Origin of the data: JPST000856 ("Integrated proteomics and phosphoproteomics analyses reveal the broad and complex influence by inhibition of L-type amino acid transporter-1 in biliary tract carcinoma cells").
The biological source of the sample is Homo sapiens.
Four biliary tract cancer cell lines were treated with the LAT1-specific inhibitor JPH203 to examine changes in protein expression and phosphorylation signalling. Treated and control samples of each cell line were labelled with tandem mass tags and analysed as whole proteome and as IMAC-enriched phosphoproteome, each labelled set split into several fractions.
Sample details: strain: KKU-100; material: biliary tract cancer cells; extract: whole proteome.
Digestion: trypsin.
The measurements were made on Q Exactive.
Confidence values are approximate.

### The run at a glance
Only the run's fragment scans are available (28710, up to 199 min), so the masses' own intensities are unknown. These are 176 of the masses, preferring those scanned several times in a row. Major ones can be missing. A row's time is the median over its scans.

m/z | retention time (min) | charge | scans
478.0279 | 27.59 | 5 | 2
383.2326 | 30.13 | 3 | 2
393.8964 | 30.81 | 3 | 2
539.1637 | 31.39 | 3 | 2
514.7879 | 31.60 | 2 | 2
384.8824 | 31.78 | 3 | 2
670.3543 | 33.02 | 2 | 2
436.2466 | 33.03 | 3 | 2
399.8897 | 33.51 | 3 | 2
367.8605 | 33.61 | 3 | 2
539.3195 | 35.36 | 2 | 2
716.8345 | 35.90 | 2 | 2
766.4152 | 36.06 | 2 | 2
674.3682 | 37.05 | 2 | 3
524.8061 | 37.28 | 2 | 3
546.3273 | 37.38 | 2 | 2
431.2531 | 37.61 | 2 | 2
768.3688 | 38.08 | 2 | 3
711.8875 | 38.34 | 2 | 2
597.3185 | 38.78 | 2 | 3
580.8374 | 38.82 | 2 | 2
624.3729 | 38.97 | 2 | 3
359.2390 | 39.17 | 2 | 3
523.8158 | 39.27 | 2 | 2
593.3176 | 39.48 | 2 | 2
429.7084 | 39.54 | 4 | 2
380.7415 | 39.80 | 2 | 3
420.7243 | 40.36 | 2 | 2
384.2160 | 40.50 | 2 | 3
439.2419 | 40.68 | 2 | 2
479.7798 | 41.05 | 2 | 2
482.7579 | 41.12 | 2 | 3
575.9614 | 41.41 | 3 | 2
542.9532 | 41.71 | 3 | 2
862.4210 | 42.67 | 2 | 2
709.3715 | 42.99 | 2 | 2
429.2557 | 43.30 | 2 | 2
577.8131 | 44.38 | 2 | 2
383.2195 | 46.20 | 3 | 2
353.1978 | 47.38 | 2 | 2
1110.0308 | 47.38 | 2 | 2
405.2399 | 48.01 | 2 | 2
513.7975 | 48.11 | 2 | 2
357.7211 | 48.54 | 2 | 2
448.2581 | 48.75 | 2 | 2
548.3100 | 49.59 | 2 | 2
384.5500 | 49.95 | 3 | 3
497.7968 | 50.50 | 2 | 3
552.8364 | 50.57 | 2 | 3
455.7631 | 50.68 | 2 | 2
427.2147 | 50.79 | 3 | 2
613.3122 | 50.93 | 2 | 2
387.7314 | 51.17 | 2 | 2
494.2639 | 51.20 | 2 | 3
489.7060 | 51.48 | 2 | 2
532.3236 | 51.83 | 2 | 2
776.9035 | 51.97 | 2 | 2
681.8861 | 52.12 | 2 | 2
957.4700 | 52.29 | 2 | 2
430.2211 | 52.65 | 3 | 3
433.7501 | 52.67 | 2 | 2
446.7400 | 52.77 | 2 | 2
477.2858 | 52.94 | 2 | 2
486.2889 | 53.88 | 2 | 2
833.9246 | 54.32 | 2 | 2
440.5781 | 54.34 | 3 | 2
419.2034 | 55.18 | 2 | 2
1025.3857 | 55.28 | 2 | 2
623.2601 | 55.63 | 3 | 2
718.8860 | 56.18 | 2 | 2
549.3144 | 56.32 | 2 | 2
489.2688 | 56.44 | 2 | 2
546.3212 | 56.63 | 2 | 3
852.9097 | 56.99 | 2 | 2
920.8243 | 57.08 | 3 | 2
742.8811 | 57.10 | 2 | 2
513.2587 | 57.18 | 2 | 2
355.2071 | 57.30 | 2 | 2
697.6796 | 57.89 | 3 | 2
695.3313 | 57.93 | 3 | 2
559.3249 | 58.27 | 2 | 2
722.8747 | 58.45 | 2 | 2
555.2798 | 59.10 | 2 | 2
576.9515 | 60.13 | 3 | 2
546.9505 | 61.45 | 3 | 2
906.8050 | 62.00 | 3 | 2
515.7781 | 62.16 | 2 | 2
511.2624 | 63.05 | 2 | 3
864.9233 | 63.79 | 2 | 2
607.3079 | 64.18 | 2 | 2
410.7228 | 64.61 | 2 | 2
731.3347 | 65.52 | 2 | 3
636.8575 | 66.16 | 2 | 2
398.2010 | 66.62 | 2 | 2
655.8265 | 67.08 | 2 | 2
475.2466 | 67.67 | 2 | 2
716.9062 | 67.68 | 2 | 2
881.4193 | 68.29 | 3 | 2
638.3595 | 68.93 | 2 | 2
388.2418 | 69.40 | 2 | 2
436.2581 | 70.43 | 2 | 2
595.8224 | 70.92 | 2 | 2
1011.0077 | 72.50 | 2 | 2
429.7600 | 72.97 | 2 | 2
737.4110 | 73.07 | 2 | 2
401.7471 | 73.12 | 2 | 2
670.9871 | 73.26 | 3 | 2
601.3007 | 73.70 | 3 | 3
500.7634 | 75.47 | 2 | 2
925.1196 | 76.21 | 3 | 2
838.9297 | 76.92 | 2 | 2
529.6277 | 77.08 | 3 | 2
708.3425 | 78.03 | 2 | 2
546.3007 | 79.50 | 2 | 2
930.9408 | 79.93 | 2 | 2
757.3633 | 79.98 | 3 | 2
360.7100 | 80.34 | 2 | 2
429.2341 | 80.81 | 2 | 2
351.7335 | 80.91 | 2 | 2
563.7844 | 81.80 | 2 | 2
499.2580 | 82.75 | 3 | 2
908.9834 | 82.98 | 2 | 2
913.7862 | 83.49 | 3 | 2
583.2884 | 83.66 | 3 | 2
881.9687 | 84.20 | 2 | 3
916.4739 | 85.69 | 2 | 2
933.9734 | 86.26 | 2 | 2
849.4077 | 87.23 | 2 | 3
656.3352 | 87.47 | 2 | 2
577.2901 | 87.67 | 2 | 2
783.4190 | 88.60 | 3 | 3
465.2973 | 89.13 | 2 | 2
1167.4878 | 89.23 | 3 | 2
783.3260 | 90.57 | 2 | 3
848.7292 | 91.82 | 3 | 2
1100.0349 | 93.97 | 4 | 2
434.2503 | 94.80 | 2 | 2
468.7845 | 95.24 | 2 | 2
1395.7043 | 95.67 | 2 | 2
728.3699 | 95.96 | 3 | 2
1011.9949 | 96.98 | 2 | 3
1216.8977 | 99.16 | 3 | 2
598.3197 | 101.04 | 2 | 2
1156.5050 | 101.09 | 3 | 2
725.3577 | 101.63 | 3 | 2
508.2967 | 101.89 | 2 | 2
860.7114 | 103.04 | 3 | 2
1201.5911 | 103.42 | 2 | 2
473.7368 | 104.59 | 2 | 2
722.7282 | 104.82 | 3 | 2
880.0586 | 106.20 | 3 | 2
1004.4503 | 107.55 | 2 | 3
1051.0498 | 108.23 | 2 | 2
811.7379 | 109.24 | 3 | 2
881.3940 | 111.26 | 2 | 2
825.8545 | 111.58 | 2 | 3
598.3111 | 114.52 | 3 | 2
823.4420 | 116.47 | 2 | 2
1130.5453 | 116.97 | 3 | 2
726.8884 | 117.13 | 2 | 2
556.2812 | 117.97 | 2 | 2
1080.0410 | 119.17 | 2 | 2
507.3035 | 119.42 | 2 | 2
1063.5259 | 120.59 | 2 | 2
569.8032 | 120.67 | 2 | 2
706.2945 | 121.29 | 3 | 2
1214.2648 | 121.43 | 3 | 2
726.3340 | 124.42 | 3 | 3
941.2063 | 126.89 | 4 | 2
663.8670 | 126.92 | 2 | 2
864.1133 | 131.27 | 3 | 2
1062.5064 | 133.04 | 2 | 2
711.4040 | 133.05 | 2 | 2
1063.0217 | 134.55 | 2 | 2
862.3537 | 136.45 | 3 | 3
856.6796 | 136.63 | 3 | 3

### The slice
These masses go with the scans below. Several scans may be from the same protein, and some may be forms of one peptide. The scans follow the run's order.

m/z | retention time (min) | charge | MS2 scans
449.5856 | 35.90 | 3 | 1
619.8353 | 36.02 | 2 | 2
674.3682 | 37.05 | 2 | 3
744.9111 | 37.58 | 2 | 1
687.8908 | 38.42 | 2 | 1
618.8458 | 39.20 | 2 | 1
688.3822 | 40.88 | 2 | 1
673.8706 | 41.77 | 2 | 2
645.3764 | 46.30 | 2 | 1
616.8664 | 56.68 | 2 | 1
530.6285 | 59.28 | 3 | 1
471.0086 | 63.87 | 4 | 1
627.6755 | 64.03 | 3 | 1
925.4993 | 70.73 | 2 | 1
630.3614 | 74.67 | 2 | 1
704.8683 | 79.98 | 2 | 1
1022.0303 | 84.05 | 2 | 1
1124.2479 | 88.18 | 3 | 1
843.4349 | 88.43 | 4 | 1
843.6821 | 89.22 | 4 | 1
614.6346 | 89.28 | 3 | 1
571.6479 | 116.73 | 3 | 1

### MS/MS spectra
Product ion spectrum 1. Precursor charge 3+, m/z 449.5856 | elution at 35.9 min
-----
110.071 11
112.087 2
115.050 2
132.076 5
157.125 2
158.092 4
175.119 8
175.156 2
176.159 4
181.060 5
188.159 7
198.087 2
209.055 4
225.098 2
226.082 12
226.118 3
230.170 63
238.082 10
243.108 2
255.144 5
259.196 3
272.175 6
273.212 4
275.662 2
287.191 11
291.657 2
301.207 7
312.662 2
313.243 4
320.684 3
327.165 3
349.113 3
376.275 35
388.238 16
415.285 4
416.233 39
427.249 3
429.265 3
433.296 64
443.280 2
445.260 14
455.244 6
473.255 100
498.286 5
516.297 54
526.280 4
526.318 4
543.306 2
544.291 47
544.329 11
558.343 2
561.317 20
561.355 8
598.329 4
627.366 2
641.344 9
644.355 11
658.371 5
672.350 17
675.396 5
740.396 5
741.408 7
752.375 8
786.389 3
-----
Annotation:
376.28,y1
433.30,y2
561.36,y3
675.40,y4
287.19,b1
416.23,b2
473.26,b3
544.29,b4
672.35,b5
786.39,b6
415.29,y2-H2O
544.33,y3-NH3
658.37,y4-NH3
455.24,b3-H2O
526.28,b4-H2O
259.20,a1
388.24,a2
445.26,a3
516.30,a4
644.36,a5
243.11,int QN
230.17,intact tag
Sequence: (+229.16)-GEGAQNQGK(+229.16)
Certainty: very high, 99%
Alternatives: none found

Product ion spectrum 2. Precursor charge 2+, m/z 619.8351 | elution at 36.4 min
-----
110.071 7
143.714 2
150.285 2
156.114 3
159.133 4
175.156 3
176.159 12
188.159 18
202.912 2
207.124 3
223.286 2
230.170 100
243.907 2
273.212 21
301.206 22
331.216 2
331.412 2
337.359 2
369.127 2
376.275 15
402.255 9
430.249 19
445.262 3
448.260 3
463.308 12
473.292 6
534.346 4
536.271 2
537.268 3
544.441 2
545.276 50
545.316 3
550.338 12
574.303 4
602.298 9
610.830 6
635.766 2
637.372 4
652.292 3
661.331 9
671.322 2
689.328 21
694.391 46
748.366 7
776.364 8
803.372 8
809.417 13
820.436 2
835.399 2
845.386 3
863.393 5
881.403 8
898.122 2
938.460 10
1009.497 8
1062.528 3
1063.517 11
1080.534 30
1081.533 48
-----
Annotation:
376.28,y1
463.31,y2
550.34,y3
637.37,y4
694.39,y5
809.42,y6
938.46,y7
301.21,b1
430.25,b2
545.28,b3
602.30,b4
689.33,b5
776.36,b6
863.39,b7
671.32,b5-H2O
845.39,b7-H2O
273.21,a1
402.26,a2
574.30,a4
661.33,a5
748.37,a6
835.40,a7
610.83,prec-H2O++
230.17,intact tag
Sequence: (+229.16)-AEDGSSSK(+229.16)
Certainty: very high, 99%
Alternatives: none found

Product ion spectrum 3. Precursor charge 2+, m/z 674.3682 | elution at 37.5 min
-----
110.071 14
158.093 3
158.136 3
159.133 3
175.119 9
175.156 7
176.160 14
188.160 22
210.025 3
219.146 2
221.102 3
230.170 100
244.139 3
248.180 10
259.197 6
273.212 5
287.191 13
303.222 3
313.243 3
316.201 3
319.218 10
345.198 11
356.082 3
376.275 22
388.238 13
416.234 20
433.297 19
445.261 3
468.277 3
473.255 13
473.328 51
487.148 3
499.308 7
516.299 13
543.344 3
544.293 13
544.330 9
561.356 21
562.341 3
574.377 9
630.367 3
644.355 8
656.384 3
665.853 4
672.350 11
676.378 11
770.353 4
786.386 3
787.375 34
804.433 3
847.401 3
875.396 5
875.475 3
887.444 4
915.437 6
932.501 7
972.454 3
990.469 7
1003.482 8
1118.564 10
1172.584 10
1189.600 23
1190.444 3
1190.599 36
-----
Compared with scan 1, this peptide measures about 0.99 Da heavier. The peaks in common include that scan's b1, b2, b3, b4, b5, y1, y2 and y3. Shifted by that mass: that scan's b6 to 787.38, y4 to 676.38.
Annotation:
376.28,y1
433.30,y2
561.36,y3
676.38,y4
804.43,y5
875.48,y6
932.50,y7
287.19,b1
416.23,b2
473.26,b3
544.29,b4
672.35,b5
787.38,b6
915.44,b7
972.45,b8
543.34,y3-H2O
544.33,y3-NH3
770.35,b6-NH3
259.20,a1
388.24,a2
445.26,a3
516.30,a4
644.36,a5
887.44,a7
665.85,prec-NH3++
230.17,intact tag
Sequence: (+229.16)-GEGAQN(+0.98)QGK(+229.16)
Certainty: very high, 99%
Alternatives: none found

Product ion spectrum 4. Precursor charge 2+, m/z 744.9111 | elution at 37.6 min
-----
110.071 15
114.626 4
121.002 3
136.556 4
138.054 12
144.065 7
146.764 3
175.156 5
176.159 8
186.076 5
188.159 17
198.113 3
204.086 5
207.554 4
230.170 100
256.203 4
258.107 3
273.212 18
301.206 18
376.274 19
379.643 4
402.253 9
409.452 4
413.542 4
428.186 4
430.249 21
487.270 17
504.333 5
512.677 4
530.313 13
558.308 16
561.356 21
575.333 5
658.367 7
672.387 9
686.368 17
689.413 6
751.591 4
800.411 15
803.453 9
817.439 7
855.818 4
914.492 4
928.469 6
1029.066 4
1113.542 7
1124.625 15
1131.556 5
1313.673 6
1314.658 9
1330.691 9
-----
Annotation:
376.27,y1
504.33,y2
561.36,y3
689.41,y4
803.45,y5
301.21,b1
430.25,b2
487.27,b3
558.31,b4
686.37,b5
800.41,b6
928.47,b7
1113.54,b9
672.39,y4-NH3
914.49,y6-NH3
273.21,a1
402.25,a2
530.31,a4
658.37,a5
258.11,int EGA
428.19,int QNQG
230.17,intact tag
Sequence: (+229.16)-AEGAQNQGQK(+229.16)
Certainty: very high, 99%
Alternatives: none found

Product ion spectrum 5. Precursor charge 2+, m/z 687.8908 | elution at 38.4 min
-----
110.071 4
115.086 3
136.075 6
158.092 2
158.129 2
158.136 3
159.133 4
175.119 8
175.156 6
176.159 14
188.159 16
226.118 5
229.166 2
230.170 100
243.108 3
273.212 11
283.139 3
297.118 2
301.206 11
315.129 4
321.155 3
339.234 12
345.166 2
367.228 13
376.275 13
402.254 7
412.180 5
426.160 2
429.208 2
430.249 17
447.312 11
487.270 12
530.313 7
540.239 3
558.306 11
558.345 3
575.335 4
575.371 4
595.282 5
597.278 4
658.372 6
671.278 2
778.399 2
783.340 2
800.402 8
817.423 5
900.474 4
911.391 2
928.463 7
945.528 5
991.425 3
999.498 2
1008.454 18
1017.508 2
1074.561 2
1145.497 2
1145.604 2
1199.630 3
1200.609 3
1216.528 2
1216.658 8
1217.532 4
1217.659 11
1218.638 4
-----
Annotation:
376.28,y1
447.31,y2
575.37,y3
945.53,y7
1074.56,y8
301.21,b1
430.25,b2
487.27,b3
558.31,b4
800.40,b6
928.46,b7
999.50,b8
558.35,y3-NH3
273.21,a1
402.25,a2
530.31,a4
900.47,a7
230.17,intact tag
Sequence: (+229.16)-AEGAQNQAK(+229.16)
Certainty: very high, 99%
Alternatives: none found
Probably co-isolated: (+229.16)-HPQGEQMYR, 2+, precursor 687.84. Ions: y1 175.12, y4 597.28, b5 778.40, y6 783.34, y8 1008.45

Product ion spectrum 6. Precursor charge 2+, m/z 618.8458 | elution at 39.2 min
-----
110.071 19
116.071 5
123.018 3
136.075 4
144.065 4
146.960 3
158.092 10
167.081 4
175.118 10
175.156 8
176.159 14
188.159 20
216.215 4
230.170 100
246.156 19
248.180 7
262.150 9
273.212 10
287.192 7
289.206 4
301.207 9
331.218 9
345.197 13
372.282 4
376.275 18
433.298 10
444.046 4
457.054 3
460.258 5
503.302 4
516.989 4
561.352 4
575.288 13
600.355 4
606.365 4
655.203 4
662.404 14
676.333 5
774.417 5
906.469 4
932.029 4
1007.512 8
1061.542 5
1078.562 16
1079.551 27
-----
Annotation:
376.28,y1
433.30,y2
561.35,y3
662.40,y4
906.47,y6
331.22,b1
460.26,b2
575.29,b3
676.33,b4
230.17,intact tag
Sequence: (+229.16)-TEDTQGK(+229.16)
Certainty: very high, 99%
Alternatives: none found

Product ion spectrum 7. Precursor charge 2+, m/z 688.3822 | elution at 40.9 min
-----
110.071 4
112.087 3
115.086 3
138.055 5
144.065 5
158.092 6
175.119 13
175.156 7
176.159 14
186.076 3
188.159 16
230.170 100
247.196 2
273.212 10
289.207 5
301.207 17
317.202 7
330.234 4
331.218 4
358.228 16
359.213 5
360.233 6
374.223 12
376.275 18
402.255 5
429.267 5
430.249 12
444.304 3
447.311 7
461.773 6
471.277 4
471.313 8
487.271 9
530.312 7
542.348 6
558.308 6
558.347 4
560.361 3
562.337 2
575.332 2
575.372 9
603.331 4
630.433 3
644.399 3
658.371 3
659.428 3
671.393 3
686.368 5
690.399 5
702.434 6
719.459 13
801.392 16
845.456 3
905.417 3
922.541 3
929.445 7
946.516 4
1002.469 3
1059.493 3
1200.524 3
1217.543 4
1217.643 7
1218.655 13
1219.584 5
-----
Compared with scan 5, the neutral mass is about 0.98 Da heavier. Recurring here: that scan's b1, b2, b3, b4, y1, y2 and y3. Moved by the same mass: scan 5's b6 to 801.39, b7 to 929.45, y7 to 946.52.
Annotation:
376.28,y1
447.31,y2
575.37,y3
690.40,y4
946.52,y7
301.21,b1
430.25,b2
487.27,b3
558.31,b4
686.37,b5
801.39,b6
929.45,b7
558.35,y3-NH3
273.21,a1
402.26,a2
530.31,a4
658.37,a5
230.17,intact tag
Sequence: (+229.16)-AEGAQN(+0.98)QAK(+229.16)
Certainty: very high, 99%
Alternatives: none found

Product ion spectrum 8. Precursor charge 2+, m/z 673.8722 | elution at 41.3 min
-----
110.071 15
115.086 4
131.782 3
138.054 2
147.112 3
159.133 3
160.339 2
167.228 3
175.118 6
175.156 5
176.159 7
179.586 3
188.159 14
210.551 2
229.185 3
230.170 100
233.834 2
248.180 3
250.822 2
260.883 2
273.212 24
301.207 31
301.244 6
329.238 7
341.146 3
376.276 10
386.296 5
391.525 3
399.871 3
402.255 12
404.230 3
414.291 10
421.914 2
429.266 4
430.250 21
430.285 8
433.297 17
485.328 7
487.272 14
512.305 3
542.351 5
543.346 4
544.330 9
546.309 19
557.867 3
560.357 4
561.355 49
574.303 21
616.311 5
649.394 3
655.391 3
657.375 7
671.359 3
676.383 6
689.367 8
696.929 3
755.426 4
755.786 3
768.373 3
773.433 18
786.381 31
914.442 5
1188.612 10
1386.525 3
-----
Annotation:
376.28,y1
433.30,y2
561.36,y3
676.38,y4
773.43,y5
301.21,b1
430.25,b2
487.27,b3
574.30,b4
671.36,b5
786.38,b6
914.44,b7
543.35,y3-H2O
544.33,y3-NH3
768.37,b6-H2O
273.21,a1
402.26,a2
546.31,a4
341.15,int PN(+0.98)Q
230.17,intact tag
Sequence: (+229.16)-AEGSPN(+0.98)QGK(+229.16)
Certainty: very high, 99%
Alternatives: none found

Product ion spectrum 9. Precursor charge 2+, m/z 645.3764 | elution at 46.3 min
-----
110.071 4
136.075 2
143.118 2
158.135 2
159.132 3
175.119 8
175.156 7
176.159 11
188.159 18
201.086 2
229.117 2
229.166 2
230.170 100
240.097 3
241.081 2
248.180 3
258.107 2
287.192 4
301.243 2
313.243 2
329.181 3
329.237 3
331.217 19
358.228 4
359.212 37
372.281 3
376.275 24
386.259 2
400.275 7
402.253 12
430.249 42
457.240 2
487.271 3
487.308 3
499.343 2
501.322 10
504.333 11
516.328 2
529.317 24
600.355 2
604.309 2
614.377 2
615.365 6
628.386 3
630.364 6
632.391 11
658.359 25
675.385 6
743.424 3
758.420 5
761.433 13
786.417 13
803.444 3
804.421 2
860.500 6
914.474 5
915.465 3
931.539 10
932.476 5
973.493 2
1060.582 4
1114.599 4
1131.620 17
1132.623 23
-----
Annotation:
376.28,y1
504.33,y2
632.39,y3
761.43,y4
860.50,y5
931.54,y6
359.21,b1
430.25,b2
529.32,b3
658.36,b4
786.42,b5
914.47,b6
487.31,y2-NH3
614.38,y3-H2O
615.37,y3-NH3
743.42,y4-H2O
331.22,a1
402.25,a2
501.32,a3
630.36,a4
758.42,a5
229.12,int VE
240.10,int EQ-H2O
258.11,int EQ
230.17,intact tag
Sequence: (+229.16)-EAVEQQK(+229.16)
Certainty: very high, 99%
Alternatives: none found

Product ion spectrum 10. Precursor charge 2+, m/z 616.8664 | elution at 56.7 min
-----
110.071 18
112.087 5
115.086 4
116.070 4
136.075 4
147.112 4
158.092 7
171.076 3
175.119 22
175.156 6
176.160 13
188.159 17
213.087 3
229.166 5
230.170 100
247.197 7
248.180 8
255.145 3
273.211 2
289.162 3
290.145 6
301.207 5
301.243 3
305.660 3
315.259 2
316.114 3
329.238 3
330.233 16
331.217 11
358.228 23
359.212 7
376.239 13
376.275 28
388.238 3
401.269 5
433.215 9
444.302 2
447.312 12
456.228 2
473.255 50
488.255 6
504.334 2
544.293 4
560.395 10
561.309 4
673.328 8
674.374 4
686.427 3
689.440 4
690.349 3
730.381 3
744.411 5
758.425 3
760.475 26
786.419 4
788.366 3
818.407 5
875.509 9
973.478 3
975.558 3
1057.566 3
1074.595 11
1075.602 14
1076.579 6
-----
Annotation:
376.28,y1
447.31,y2
560.40,y3
689.44,y4
760.48,y5
875.51,y6
358.23,b1
473.26,b2
544.29,b3
673.33,b4
786.42,b5
456.23,b2-NH3
330.23,a1
758.43,a5
316.11,int N(+0.98)AE
230.17,intact tag
Sequence: (+229.16)-QN(+0.98)AELAK(+229.16)
Certainty: very high, 99%
Alternatives: none found

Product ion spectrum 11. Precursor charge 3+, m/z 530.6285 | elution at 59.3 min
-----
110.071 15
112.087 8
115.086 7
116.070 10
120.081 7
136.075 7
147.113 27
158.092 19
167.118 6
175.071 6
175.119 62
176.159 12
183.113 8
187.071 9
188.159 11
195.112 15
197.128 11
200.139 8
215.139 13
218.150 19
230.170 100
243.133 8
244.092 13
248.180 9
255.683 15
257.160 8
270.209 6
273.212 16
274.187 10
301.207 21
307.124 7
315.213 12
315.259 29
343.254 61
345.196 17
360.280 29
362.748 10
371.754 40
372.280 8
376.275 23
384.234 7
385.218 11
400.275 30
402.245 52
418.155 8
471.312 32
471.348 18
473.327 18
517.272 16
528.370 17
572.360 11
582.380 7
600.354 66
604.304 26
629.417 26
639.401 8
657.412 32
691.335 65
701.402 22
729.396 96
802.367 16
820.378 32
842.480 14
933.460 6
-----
Annotation:
175.12,y1
274.19,y2
402.25,y3
517.27,y4
604.30,y5
691.34,y6
820.38,y7
933.46,y8
471.35,b2
528.37,b3
657.41,b4
158.09,y1-NH3
257.16,y2-NH3
384.23,y3-H2O
385.22,y3-NH3
802.37,y7-H2O
255.68,b3-H2O++
639.40,b4-H2O
629.42,a4
418.16,int SSDQ
112.09,imm(R-NH3)
230.17,intact tag
Sequence: LK(+229.16)GELESSDQVR
Certainty: very high, 99%
Alternatives: none found

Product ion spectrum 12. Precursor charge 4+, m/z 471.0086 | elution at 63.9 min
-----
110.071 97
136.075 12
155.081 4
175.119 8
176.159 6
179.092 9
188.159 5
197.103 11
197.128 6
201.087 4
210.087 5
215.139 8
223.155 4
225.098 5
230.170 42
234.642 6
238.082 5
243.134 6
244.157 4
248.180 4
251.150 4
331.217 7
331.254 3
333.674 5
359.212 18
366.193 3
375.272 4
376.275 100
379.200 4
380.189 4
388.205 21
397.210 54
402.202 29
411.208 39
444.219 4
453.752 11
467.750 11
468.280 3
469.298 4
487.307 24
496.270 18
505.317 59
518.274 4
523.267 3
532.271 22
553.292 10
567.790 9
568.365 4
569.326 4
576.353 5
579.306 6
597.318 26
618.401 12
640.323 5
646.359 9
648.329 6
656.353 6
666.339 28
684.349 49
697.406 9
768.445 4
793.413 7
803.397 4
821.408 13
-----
Annotation:
376.28,y1
505.32,y2
618.40,y3
359.21,b1
496.27,b2
597.32,b3
684.35,b4
821.41,b5
411.21,b5++
467.75,b6++
532.27,b7++
567.79,b8++
487.31,y2-H2O
244.16,y2-H2O++
579.31,b3-H2O
666.34,b4-H2O
333.67,b4-H2O++
803.40,b5-H2O
402.20,b5-H2O++
523.27,b7-H2O++
331.22,a1
468.28,a2
569.33,a3
656.35,a4
793.41,a5
197.10,int SH-CO
201.09,int EA
215.14,int LE-CO
223.16,int HL-CO
225.10,int SH
243.13,int LE
251.15,int HL
110.07,imm(H)
230.17,intact tag
Sequence: (+229.16)-EHTSHLEAELEK(+229.16)
Certainty: very high, 99%
Alternatives: none found

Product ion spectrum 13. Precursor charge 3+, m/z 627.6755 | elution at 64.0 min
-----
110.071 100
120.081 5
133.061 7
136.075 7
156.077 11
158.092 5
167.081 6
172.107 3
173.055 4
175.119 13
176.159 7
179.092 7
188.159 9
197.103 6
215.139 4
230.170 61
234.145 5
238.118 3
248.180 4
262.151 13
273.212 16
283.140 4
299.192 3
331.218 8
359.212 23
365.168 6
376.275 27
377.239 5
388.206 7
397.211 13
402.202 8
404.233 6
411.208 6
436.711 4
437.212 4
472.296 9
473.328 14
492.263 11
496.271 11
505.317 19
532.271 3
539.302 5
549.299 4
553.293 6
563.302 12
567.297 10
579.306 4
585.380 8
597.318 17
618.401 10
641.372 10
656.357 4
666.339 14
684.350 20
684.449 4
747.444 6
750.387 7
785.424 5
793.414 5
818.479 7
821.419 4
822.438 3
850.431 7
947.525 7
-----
The same neutral mass as scan 12, at another charge and at about the same time. The peaks in common include that scan's b2, b3, b4, b5++, b7++, y1, y2 and y3.
Annotation:
376.28,y1
505.32,y2
618.40,y3
747.44,y4
818.48,y5
947.53,y6
359.21,b1
496.27,b2
597.32,b3
684.35,b4
411.21,b5++
532.27,b7++
579.31,b3-H2O
666.34,b4-H2O
402.20,b5-H2O++
331.22,a1
656.36,a4
110.07,imm(H)
230.17,intact tag
Sequence: (+229.16)-EHTSHLEAELEK(+229.16)
Certainty: very high, 99%
Alternatives: none found

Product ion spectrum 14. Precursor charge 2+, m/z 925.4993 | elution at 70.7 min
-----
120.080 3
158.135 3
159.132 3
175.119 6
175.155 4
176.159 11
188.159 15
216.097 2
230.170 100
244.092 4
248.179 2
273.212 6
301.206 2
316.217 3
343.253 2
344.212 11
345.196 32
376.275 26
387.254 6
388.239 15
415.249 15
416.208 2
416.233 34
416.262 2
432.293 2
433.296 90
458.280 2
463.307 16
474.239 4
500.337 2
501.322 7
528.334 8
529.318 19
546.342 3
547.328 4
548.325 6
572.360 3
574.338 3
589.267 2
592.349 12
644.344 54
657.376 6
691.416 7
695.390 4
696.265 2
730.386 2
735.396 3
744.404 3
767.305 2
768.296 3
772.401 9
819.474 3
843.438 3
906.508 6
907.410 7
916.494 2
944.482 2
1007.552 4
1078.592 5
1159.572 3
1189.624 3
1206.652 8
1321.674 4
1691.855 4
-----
Annotation:
376.28,y1
463.31,y2
592.35,y3
691.42,y4
819.47,y5
906.51,y6
1007.55,y7
1078.59,y8
1206.65,y9
1321.67,y10
345.20,b1
416.23,b2
529.32,b3
644.34,b4
772.40,b5
843.44,b6
944.48,b7
1159.57,b9
574.34,y3-H2O
1189.62,y9-NH3
744.40,y12-H2O++
388.24,a2
501.32,a3
916.49,prec-H2O++
216.10,int SQ
244.09,int N(+0.98)Q
230.17,intact tag
Sequence: (+229.16)-DALN(+0.98)QATSQVESK(+229.16)
Certainty: very high, 99%
Alternatives: none found

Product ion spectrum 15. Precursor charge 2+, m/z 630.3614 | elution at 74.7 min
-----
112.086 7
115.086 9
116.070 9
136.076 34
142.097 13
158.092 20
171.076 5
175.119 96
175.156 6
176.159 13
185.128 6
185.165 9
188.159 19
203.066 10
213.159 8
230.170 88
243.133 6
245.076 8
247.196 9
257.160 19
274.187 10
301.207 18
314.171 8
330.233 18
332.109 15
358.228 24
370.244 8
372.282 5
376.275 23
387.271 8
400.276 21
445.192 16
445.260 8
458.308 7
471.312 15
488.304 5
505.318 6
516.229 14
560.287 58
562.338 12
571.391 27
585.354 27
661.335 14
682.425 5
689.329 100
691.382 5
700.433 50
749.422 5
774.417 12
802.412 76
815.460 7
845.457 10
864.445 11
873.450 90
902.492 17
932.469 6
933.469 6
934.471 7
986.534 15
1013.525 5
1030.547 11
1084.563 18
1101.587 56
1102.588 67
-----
Annotation:
175.12,y1
274.19,y2
387.27,y3
458.31,y4
571.39,y5
700.43,y6
815.46,y7
902.49,y8
358.23,b1
445.26,b2
560.29,b3
689.33,b4
802.41,b5
873.45,b6
986.53,b7
158.09,y1-NH3
257.16,y2-NH3
370.24,y3-NH3
682.43,y6-H2O
330.23,a1
661.34,a4
774.42,a5
845.46,a6
185.13,int LA
185.17,int LV-CO
203.07,int SD
213.16,int LV
243.13,int EL
245.08,int DE
314.17,int ELA
332.11,int SDE
445.19,int SDEL
112.09,imm(R-NH3)
230.17,intact tag
Sequence: (+229.16)-QSDELALVR
Certainty: very high, 99%
Alternatives: none found

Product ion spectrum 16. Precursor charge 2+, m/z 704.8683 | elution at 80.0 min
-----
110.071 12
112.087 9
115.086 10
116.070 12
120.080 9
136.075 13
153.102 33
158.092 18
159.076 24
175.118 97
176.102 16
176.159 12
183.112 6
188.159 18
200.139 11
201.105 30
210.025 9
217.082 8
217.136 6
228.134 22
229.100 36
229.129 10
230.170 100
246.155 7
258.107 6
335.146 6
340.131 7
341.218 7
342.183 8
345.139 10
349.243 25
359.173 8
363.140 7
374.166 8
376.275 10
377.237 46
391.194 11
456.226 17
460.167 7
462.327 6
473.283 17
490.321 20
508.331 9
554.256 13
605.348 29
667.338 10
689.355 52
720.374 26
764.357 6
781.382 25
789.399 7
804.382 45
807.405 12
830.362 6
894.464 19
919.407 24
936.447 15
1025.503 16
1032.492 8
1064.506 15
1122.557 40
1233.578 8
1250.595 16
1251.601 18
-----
Annotation:
175.12,y1
246.16,y2
473.28,y4
689.36,y6
804.38,y7
919.41,y8
1032.49,y9
377.24,b1
490.32,b2
605.35,b3
720.37,b4
807.41,b5
936.45,b6
1064.51,b7
158.09,y1-NH3
229.13,y2-NH3
789.40,b5-H2O
349.24,a1
462.33,a2
200.14,int QV-CO
217.08,int SE
228.13,int QV
258.11,int EQ
345.14,int SEQ
460.17,int DSEQ
112.09,imm(R-NH3)
120.08,imm(F)
230.17,intact tag
Sequence: (+229.16)-FLN(+0.98)DSEQVAR
Certainty: very high, 99%
Alternatives: none found

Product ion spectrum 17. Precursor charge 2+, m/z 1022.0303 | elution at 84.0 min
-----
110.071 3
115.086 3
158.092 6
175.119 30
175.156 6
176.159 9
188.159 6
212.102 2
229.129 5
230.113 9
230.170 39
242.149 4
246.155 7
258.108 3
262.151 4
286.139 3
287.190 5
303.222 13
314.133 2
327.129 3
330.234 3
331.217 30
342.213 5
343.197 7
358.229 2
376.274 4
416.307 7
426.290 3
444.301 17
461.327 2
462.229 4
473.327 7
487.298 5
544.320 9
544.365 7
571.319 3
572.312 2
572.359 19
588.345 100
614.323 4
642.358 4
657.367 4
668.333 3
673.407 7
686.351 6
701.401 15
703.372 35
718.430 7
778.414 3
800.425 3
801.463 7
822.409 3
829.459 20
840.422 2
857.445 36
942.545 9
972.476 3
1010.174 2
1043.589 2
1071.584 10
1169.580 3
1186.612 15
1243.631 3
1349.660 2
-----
Annotation:
175.12,y1
246.16,y2
487.30,y4
588.35,y5
703.37,y6
800.43,y7
857.45,y8
972.48,y9
331.22,b1
444.30,b2
572.36,b3
701.40,b4
829.46,b5
942.55,b6
1071.58,b7
1186.61,b8
1243.63,b9
158.09,y1-NH3
229.13,y2-NH3
342.21,y3-NH3
571.32,y5-NH3
686.35,y6-NH3
840.42,y8-NH3
426.29,b2-H2O
1169.58,b8-NH3
303.22,a1
416.31,a2
544.37,a3
673.41,a4
801.46,a5
1043.59,a7
212.10,int TQ-H2O
230.11,int TQ
242.15,int LQ
258.11,int QE
314.13,int PN(+0.98)T
343.20,int TQL
230.17,intact tag
Sequence: (+229.16)-TLQEQLEN(+0.98)GPN(+0.98)TQLAR
Certainty: very high, 99%
Alternatives: none found

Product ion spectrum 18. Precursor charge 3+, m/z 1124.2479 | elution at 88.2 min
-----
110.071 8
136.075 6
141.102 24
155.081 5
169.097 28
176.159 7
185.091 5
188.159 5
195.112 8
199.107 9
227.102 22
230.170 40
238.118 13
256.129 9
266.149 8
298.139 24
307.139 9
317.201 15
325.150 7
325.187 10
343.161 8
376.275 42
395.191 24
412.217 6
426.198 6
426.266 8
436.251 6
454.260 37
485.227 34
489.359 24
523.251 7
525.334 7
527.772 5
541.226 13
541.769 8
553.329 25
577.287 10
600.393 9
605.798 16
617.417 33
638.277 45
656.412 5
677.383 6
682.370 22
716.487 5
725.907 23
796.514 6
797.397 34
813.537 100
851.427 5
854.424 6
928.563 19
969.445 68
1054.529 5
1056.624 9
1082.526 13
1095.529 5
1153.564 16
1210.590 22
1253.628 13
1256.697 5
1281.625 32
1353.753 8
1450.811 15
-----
Annotation:
376.28,y1
489.36,y2
617.42,y3
716.49,y4
813.54,y5
928.56,y6
1056.62,y7
1256.70,y9
1353.75,y10
677.38,y10++
1450.81,y11
725.91,y11++
317.20,b1
454.26,b2
553.33,b3
682.37,b4
797.40,b5
854.42,b6
969.45,b7
485.23,b7++
1082.53,b8
541.77,b8++
1153.56,b9
577.29,b9++
1210.59,b10
605.80,b10++
1281.63,b11
600.39,y3-NH3
796.51,y5-NH3
436.25,b2-H2O
426.27,a2
525.33,a3
1054.53,a8
1253.63,a11
141.10,int AP-CO
169.10,int AP
185.09,int SP
195.11,int PP
199.11,int PE-CO
227.10,int PE
238.12,int PAS-H2O
256.13,int PAS
266.15,int APP
298.14,int PEA
325.19,int PVQ
343.16,int PASS
395.19,int PEAP
426.20,int PAEQ
523.25,int PPAEQ
541.23,int PAEQD
638.28,int PPAEQD
110.07,imm(H)
230.17,intact tag
Sequence: (+229.16)-SHVEDGDIAGAPASSPEAPPAEQDPVQLK(+229.16)
Certainty: very high, 99%
Alternatives: none found

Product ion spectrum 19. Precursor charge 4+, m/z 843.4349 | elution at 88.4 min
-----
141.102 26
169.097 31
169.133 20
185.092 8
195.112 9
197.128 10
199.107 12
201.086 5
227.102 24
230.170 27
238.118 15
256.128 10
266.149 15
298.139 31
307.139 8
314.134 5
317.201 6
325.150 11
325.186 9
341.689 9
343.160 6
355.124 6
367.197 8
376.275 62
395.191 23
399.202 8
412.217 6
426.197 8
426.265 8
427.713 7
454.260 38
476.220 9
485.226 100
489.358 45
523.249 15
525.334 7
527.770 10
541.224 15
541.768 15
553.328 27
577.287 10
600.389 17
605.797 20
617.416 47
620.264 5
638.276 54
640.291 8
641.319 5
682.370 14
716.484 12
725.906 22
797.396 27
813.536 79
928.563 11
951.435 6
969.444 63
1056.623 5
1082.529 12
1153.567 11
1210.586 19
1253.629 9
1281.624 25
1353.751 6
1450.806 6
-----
The same neutral mass as scan 18, in a different charge state and at about the same time. The peaks in common include that scan's y3, y4, y5, y6, y7, y10, y11 and y11++.
Annotation:
376.28,y1
489.36,y2
617.42,y3
716.48,y4
813.54,y5
928.56,y6
1056.62,y7
1353.75,y10
1450.81,y11
725.91,y11++
317.20,b1
454.26,b2
553.33,b3
682.37,b4
341.69,b4++
797.40,b5
399.20,b5++
427.71,b6++
969.44,b7
485.23,b7++
1082.53,b8
541.77,b8++
1153.57,b9
577.29,b9++
1210.59,b10
605.80,b10++
1281.62,b11
641.32,b11++
600.39,y3-NH3
951.44,b7-H2O
476.22,b7-H2O++
426.27,a2
525.33,a3
1253.63,a11
141.10,int AP-CO
169.10,int AP
169.13,int PV-CO
185.09,int SP
195.11,int PP
197.13,int PV
199.11,int PE-CO
201.09,int EA
227.10,int PE
238.12,int PAS-H2O
256.13,int PAS
266.15,int APP
298.14,int PEA
314.13,int SPE
325.19,int PVQ
343.16,int PASS
395.19,int PEAP
426.20,int PAEQ
523.25,int PPAEQ
541.22,int PAEQD
638.28,int PPAEQD
230.17,intact tag
Sequence: (+229.16)-SHVEDGDIAGAPASSPEAPPAEQDPVQLK(+229.16)
Certainty: very high, 99%
Alternatives: none found

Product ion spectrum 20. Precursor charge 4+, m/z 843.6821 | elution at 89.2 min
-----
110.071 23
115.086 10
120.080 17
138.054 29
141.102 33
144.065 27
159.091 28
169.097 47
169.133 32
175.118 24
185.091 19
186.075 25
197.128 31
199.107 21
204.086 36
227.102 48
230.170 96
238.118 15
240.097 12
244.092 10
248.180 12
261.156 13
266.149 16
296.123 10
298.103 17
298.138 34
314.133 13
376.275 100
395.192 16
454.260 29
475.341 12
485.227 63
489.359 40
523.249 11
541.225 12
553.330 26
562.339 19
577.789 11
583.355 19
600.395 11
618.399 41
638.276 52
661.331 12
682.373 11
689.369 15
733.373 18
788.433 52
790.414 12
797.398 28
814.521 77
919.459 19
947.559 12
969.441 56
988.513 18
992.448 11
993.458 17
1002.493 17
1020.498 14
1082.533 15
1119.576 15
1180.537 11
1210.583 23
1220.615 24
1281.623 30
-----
Relative to scan 18, the neutral mass is about 0.98 Da heavier. The peaks in common include that scan's b5, b7, b7++, b8, b10, b11, y1 and y2. Moved by the same mass: that scan's y3 to 618.40, y5 to 814.52.
Annotation:
376.28,y1
489.36,y2
618.40,y3
814.52,y5
454.26,b2
553.33,b3
682.37,b4
797.40,b5
969.44,b7
485.23,b7++
1082.53,b8
1210.58,b10
1281.62,b11
600.40,y3-H2O
988.51,y17-H2O++
266.15,int APP
296.12,int SPE-H2O
298.14,int PEA
314.13,int SPE
395.19,int PEAP
523.25,int PPAEQ
541.23,int PAEQD
638.28,int PPAEQD
110.07,imm(H)
230.17,intact tag
Sequence: (+229.16)-SHVEDGDIAGAPASSPEAPPAEQDPVQ(+0.98)LK(+229.16)
Certainty: high, 90%
Alternatives: none found

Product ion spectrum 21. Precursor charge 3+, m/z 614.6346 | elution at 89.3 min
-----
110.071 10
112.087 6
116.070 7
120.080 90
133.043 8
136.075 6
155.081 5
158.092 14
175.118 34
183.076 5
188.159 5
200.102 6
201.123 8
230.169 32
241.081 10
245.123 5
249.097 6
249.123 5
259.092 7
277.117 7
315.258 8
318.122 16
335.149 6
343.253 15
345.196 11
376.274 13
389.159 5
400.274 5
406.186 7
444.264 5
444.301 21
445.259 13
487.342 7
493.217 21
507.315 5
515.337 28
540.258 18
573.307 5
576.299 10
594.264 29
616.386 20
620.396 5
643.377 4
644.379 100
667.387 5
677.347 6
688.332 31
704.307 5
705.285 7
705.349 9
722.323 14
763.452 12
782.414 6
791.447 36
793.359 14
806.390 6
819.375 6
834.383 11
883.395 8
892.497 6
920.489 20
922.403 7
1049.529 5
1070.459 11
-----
Annotation:
175.12,y1
335.15,y2
406.19,y3
493.22,y4
594.26,y5
722.32,y6
793.36,y7
922.40,y8
343.25,b1
444.30,b2
515.34,b3
644.38,b4
791.45,b5
920.49,b6
1049.53,b7
158.09,y1-NH3
318.12,y2-NH3
389.16,y3-NH3
704.31,y6-H2O
315.26,a1
487.34,a3
616.39,a4
763.45,a5
892.50,a6
200.10,int AQ
241.08,int EE-H2O
249.12,int EF-CO
259.09,int EE
277.12,int EF
112.09,imm(R-NH3)
120.08,imm(F)
133.04,imm(C(cam))
230.17,intact tag
Sequence: (+229.16)-LTAEFEEAQTSAC(+57.02)R
Certainty: very high, 99%
Alternatives: none found

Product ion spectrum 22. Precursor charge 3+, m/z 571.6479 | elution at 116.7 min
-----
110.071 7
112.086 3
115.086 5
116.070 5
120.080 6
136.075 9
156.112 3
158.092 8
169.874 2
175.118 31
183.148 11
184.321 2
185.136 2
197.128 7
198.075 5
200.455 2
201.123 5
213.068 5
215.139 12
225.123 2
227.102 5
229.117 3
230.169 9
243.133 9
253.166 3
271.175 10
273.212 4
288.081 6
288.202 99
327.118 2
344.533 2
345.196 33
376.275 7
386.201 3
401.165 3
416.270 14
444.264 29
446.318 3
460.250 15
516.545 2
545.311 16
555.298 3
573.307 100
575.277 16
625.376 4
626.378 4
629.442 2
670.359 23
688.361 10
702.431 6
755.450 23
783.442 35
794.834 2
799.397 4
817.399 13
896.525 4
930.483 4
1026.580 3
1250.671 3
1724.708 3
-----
Annotation:
175.12,y1
288.20,y2
460.25,y4
575.28,y5
688.36,y6
817.40,y7
930.48,y8
345.20,b1
444.26,b2
573.31,b3
670.36,b4
783.44,b5
896.53,b6
158.09,y1-NH3
271.18,y2-NH3
386.20,y3-NH3
799.40,y7-H2O
555.30,b3-H2O
416.27,a2
545.31,a3
755.45,a5
201.12,int VE-CO
215.14,int LE-CO
225.12,int LE-H2O
227.10,int EP
229.12,int VE
243.13,int LE
288.08,int DGD
401.17,int IDGD
112.09,imm(R-NH3)
230.17,intact tag
Sequence: (+229.16)-DVEPLLEIDGDIR
Certainty: very high, 99%
Alternatives: none found

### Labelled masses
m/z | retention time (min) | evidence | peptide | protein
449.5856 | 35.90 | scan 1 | (+229.16)-GEGAQNQGK(+229.16) | RRBP1
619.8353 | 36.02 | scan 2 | (+229.16)-AEDGSSSK(+229.16) | RRBP1
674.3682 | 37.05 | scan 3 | (+229.16)-GEGAQN(+0.98)QGK(+229.16) | RRBP1
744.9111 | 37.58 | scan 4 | (+229.16)-AEGAQNQGQK(+229.16) | RRBP1
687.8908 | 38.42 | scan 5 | (+229.16)-AEGAQNQAK(+229.16) | RRBP1
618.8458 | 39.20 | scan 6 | (+229.16)-TEDTQGK(+229.16) | KIDINS220
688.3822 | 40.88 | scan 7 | (+229.16)-AEGAQN(+0.98)QAK(+229.16) | RRBP1
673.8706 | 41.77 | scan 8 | (+229.16)-AEGSPN(+0.98)QGK(+229.16) | RRBP1
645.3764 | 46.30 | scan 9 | (+229.16)-EAVEQQK(+229.16) | RRBP1
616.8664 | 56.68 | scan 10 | (+229.16)-QN(+0.98)AELAK(+229.16) | RRBP1
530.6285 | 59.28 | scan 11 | LK(+229.16)GELESSDQVR | RRBP1
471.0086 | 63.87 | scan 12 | (+229.16)-EHTSHLEAELEK(+229.16) | RRBP1
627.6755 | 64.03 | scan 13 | (+229.16)-EHTSHLEAELEK(+229.16) | RRBP1
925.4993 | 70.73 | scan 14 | (+229.16)-DALN(+0.98)QATSQVESK(+229.16) | RRBP1
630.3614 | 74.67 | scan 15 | (+229.16)-QSDELALVR | RRBP1
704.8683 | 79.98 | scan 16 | (+229.16)-FLN(+0.98)DSEQVAR | TMUB1
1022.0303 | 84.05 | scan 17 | (+229.16)-TLQEQLEN(+0.98)GPN(+0.98)TQLAR | RRBP1
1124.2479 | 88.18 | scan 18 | (+229.16)-SHVEDGDIAGAPASSPEAPPAEQDPVQLK(+229.16) | RRBP1
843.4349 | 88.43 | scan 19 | (+229.16)-SHVEDGDIAGAPASSPEAPPAEQDPVQLK(+229.16) | RRBP1
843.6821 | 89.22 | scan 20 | (+229.16)-SHVEDGDIAGAPASSPEAPPAEQDPVQ(+0.98)LK(+229.16) | RRBP1
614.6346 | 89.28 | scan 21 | (+229.16)-LTAEFEEAQTSAC(+57.02)R | RRBP1
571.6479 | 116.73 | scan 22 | (+229.16)-DVEPLLEIDGDIR | KIDINS220

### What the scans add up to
- Scans 1, 2, 3, 4, 5, 7, 8, 9, 10, 11, 12, 13, 14, 15, 17, 18, 19, 20 and 21: 14 peptides of Ribosome-binding protein 1 (RRBP1, Q9P2E9). These scans cover residues 292-300, 322-330, 502-511, 580-588, 782-797, 807-826, 1008-1014, 1184-1207, 1247-1255, 1263-1291, 1311-1324 and 1398-1405 of its 1410 residues.
- Scans 6 and 22: 2 peptides of Kinase D-interacting substrate of 220 kDa (KIDINS220, Q9ULH0). These scans cover residues 642-648 and 1014-1026 of its 1771 residues.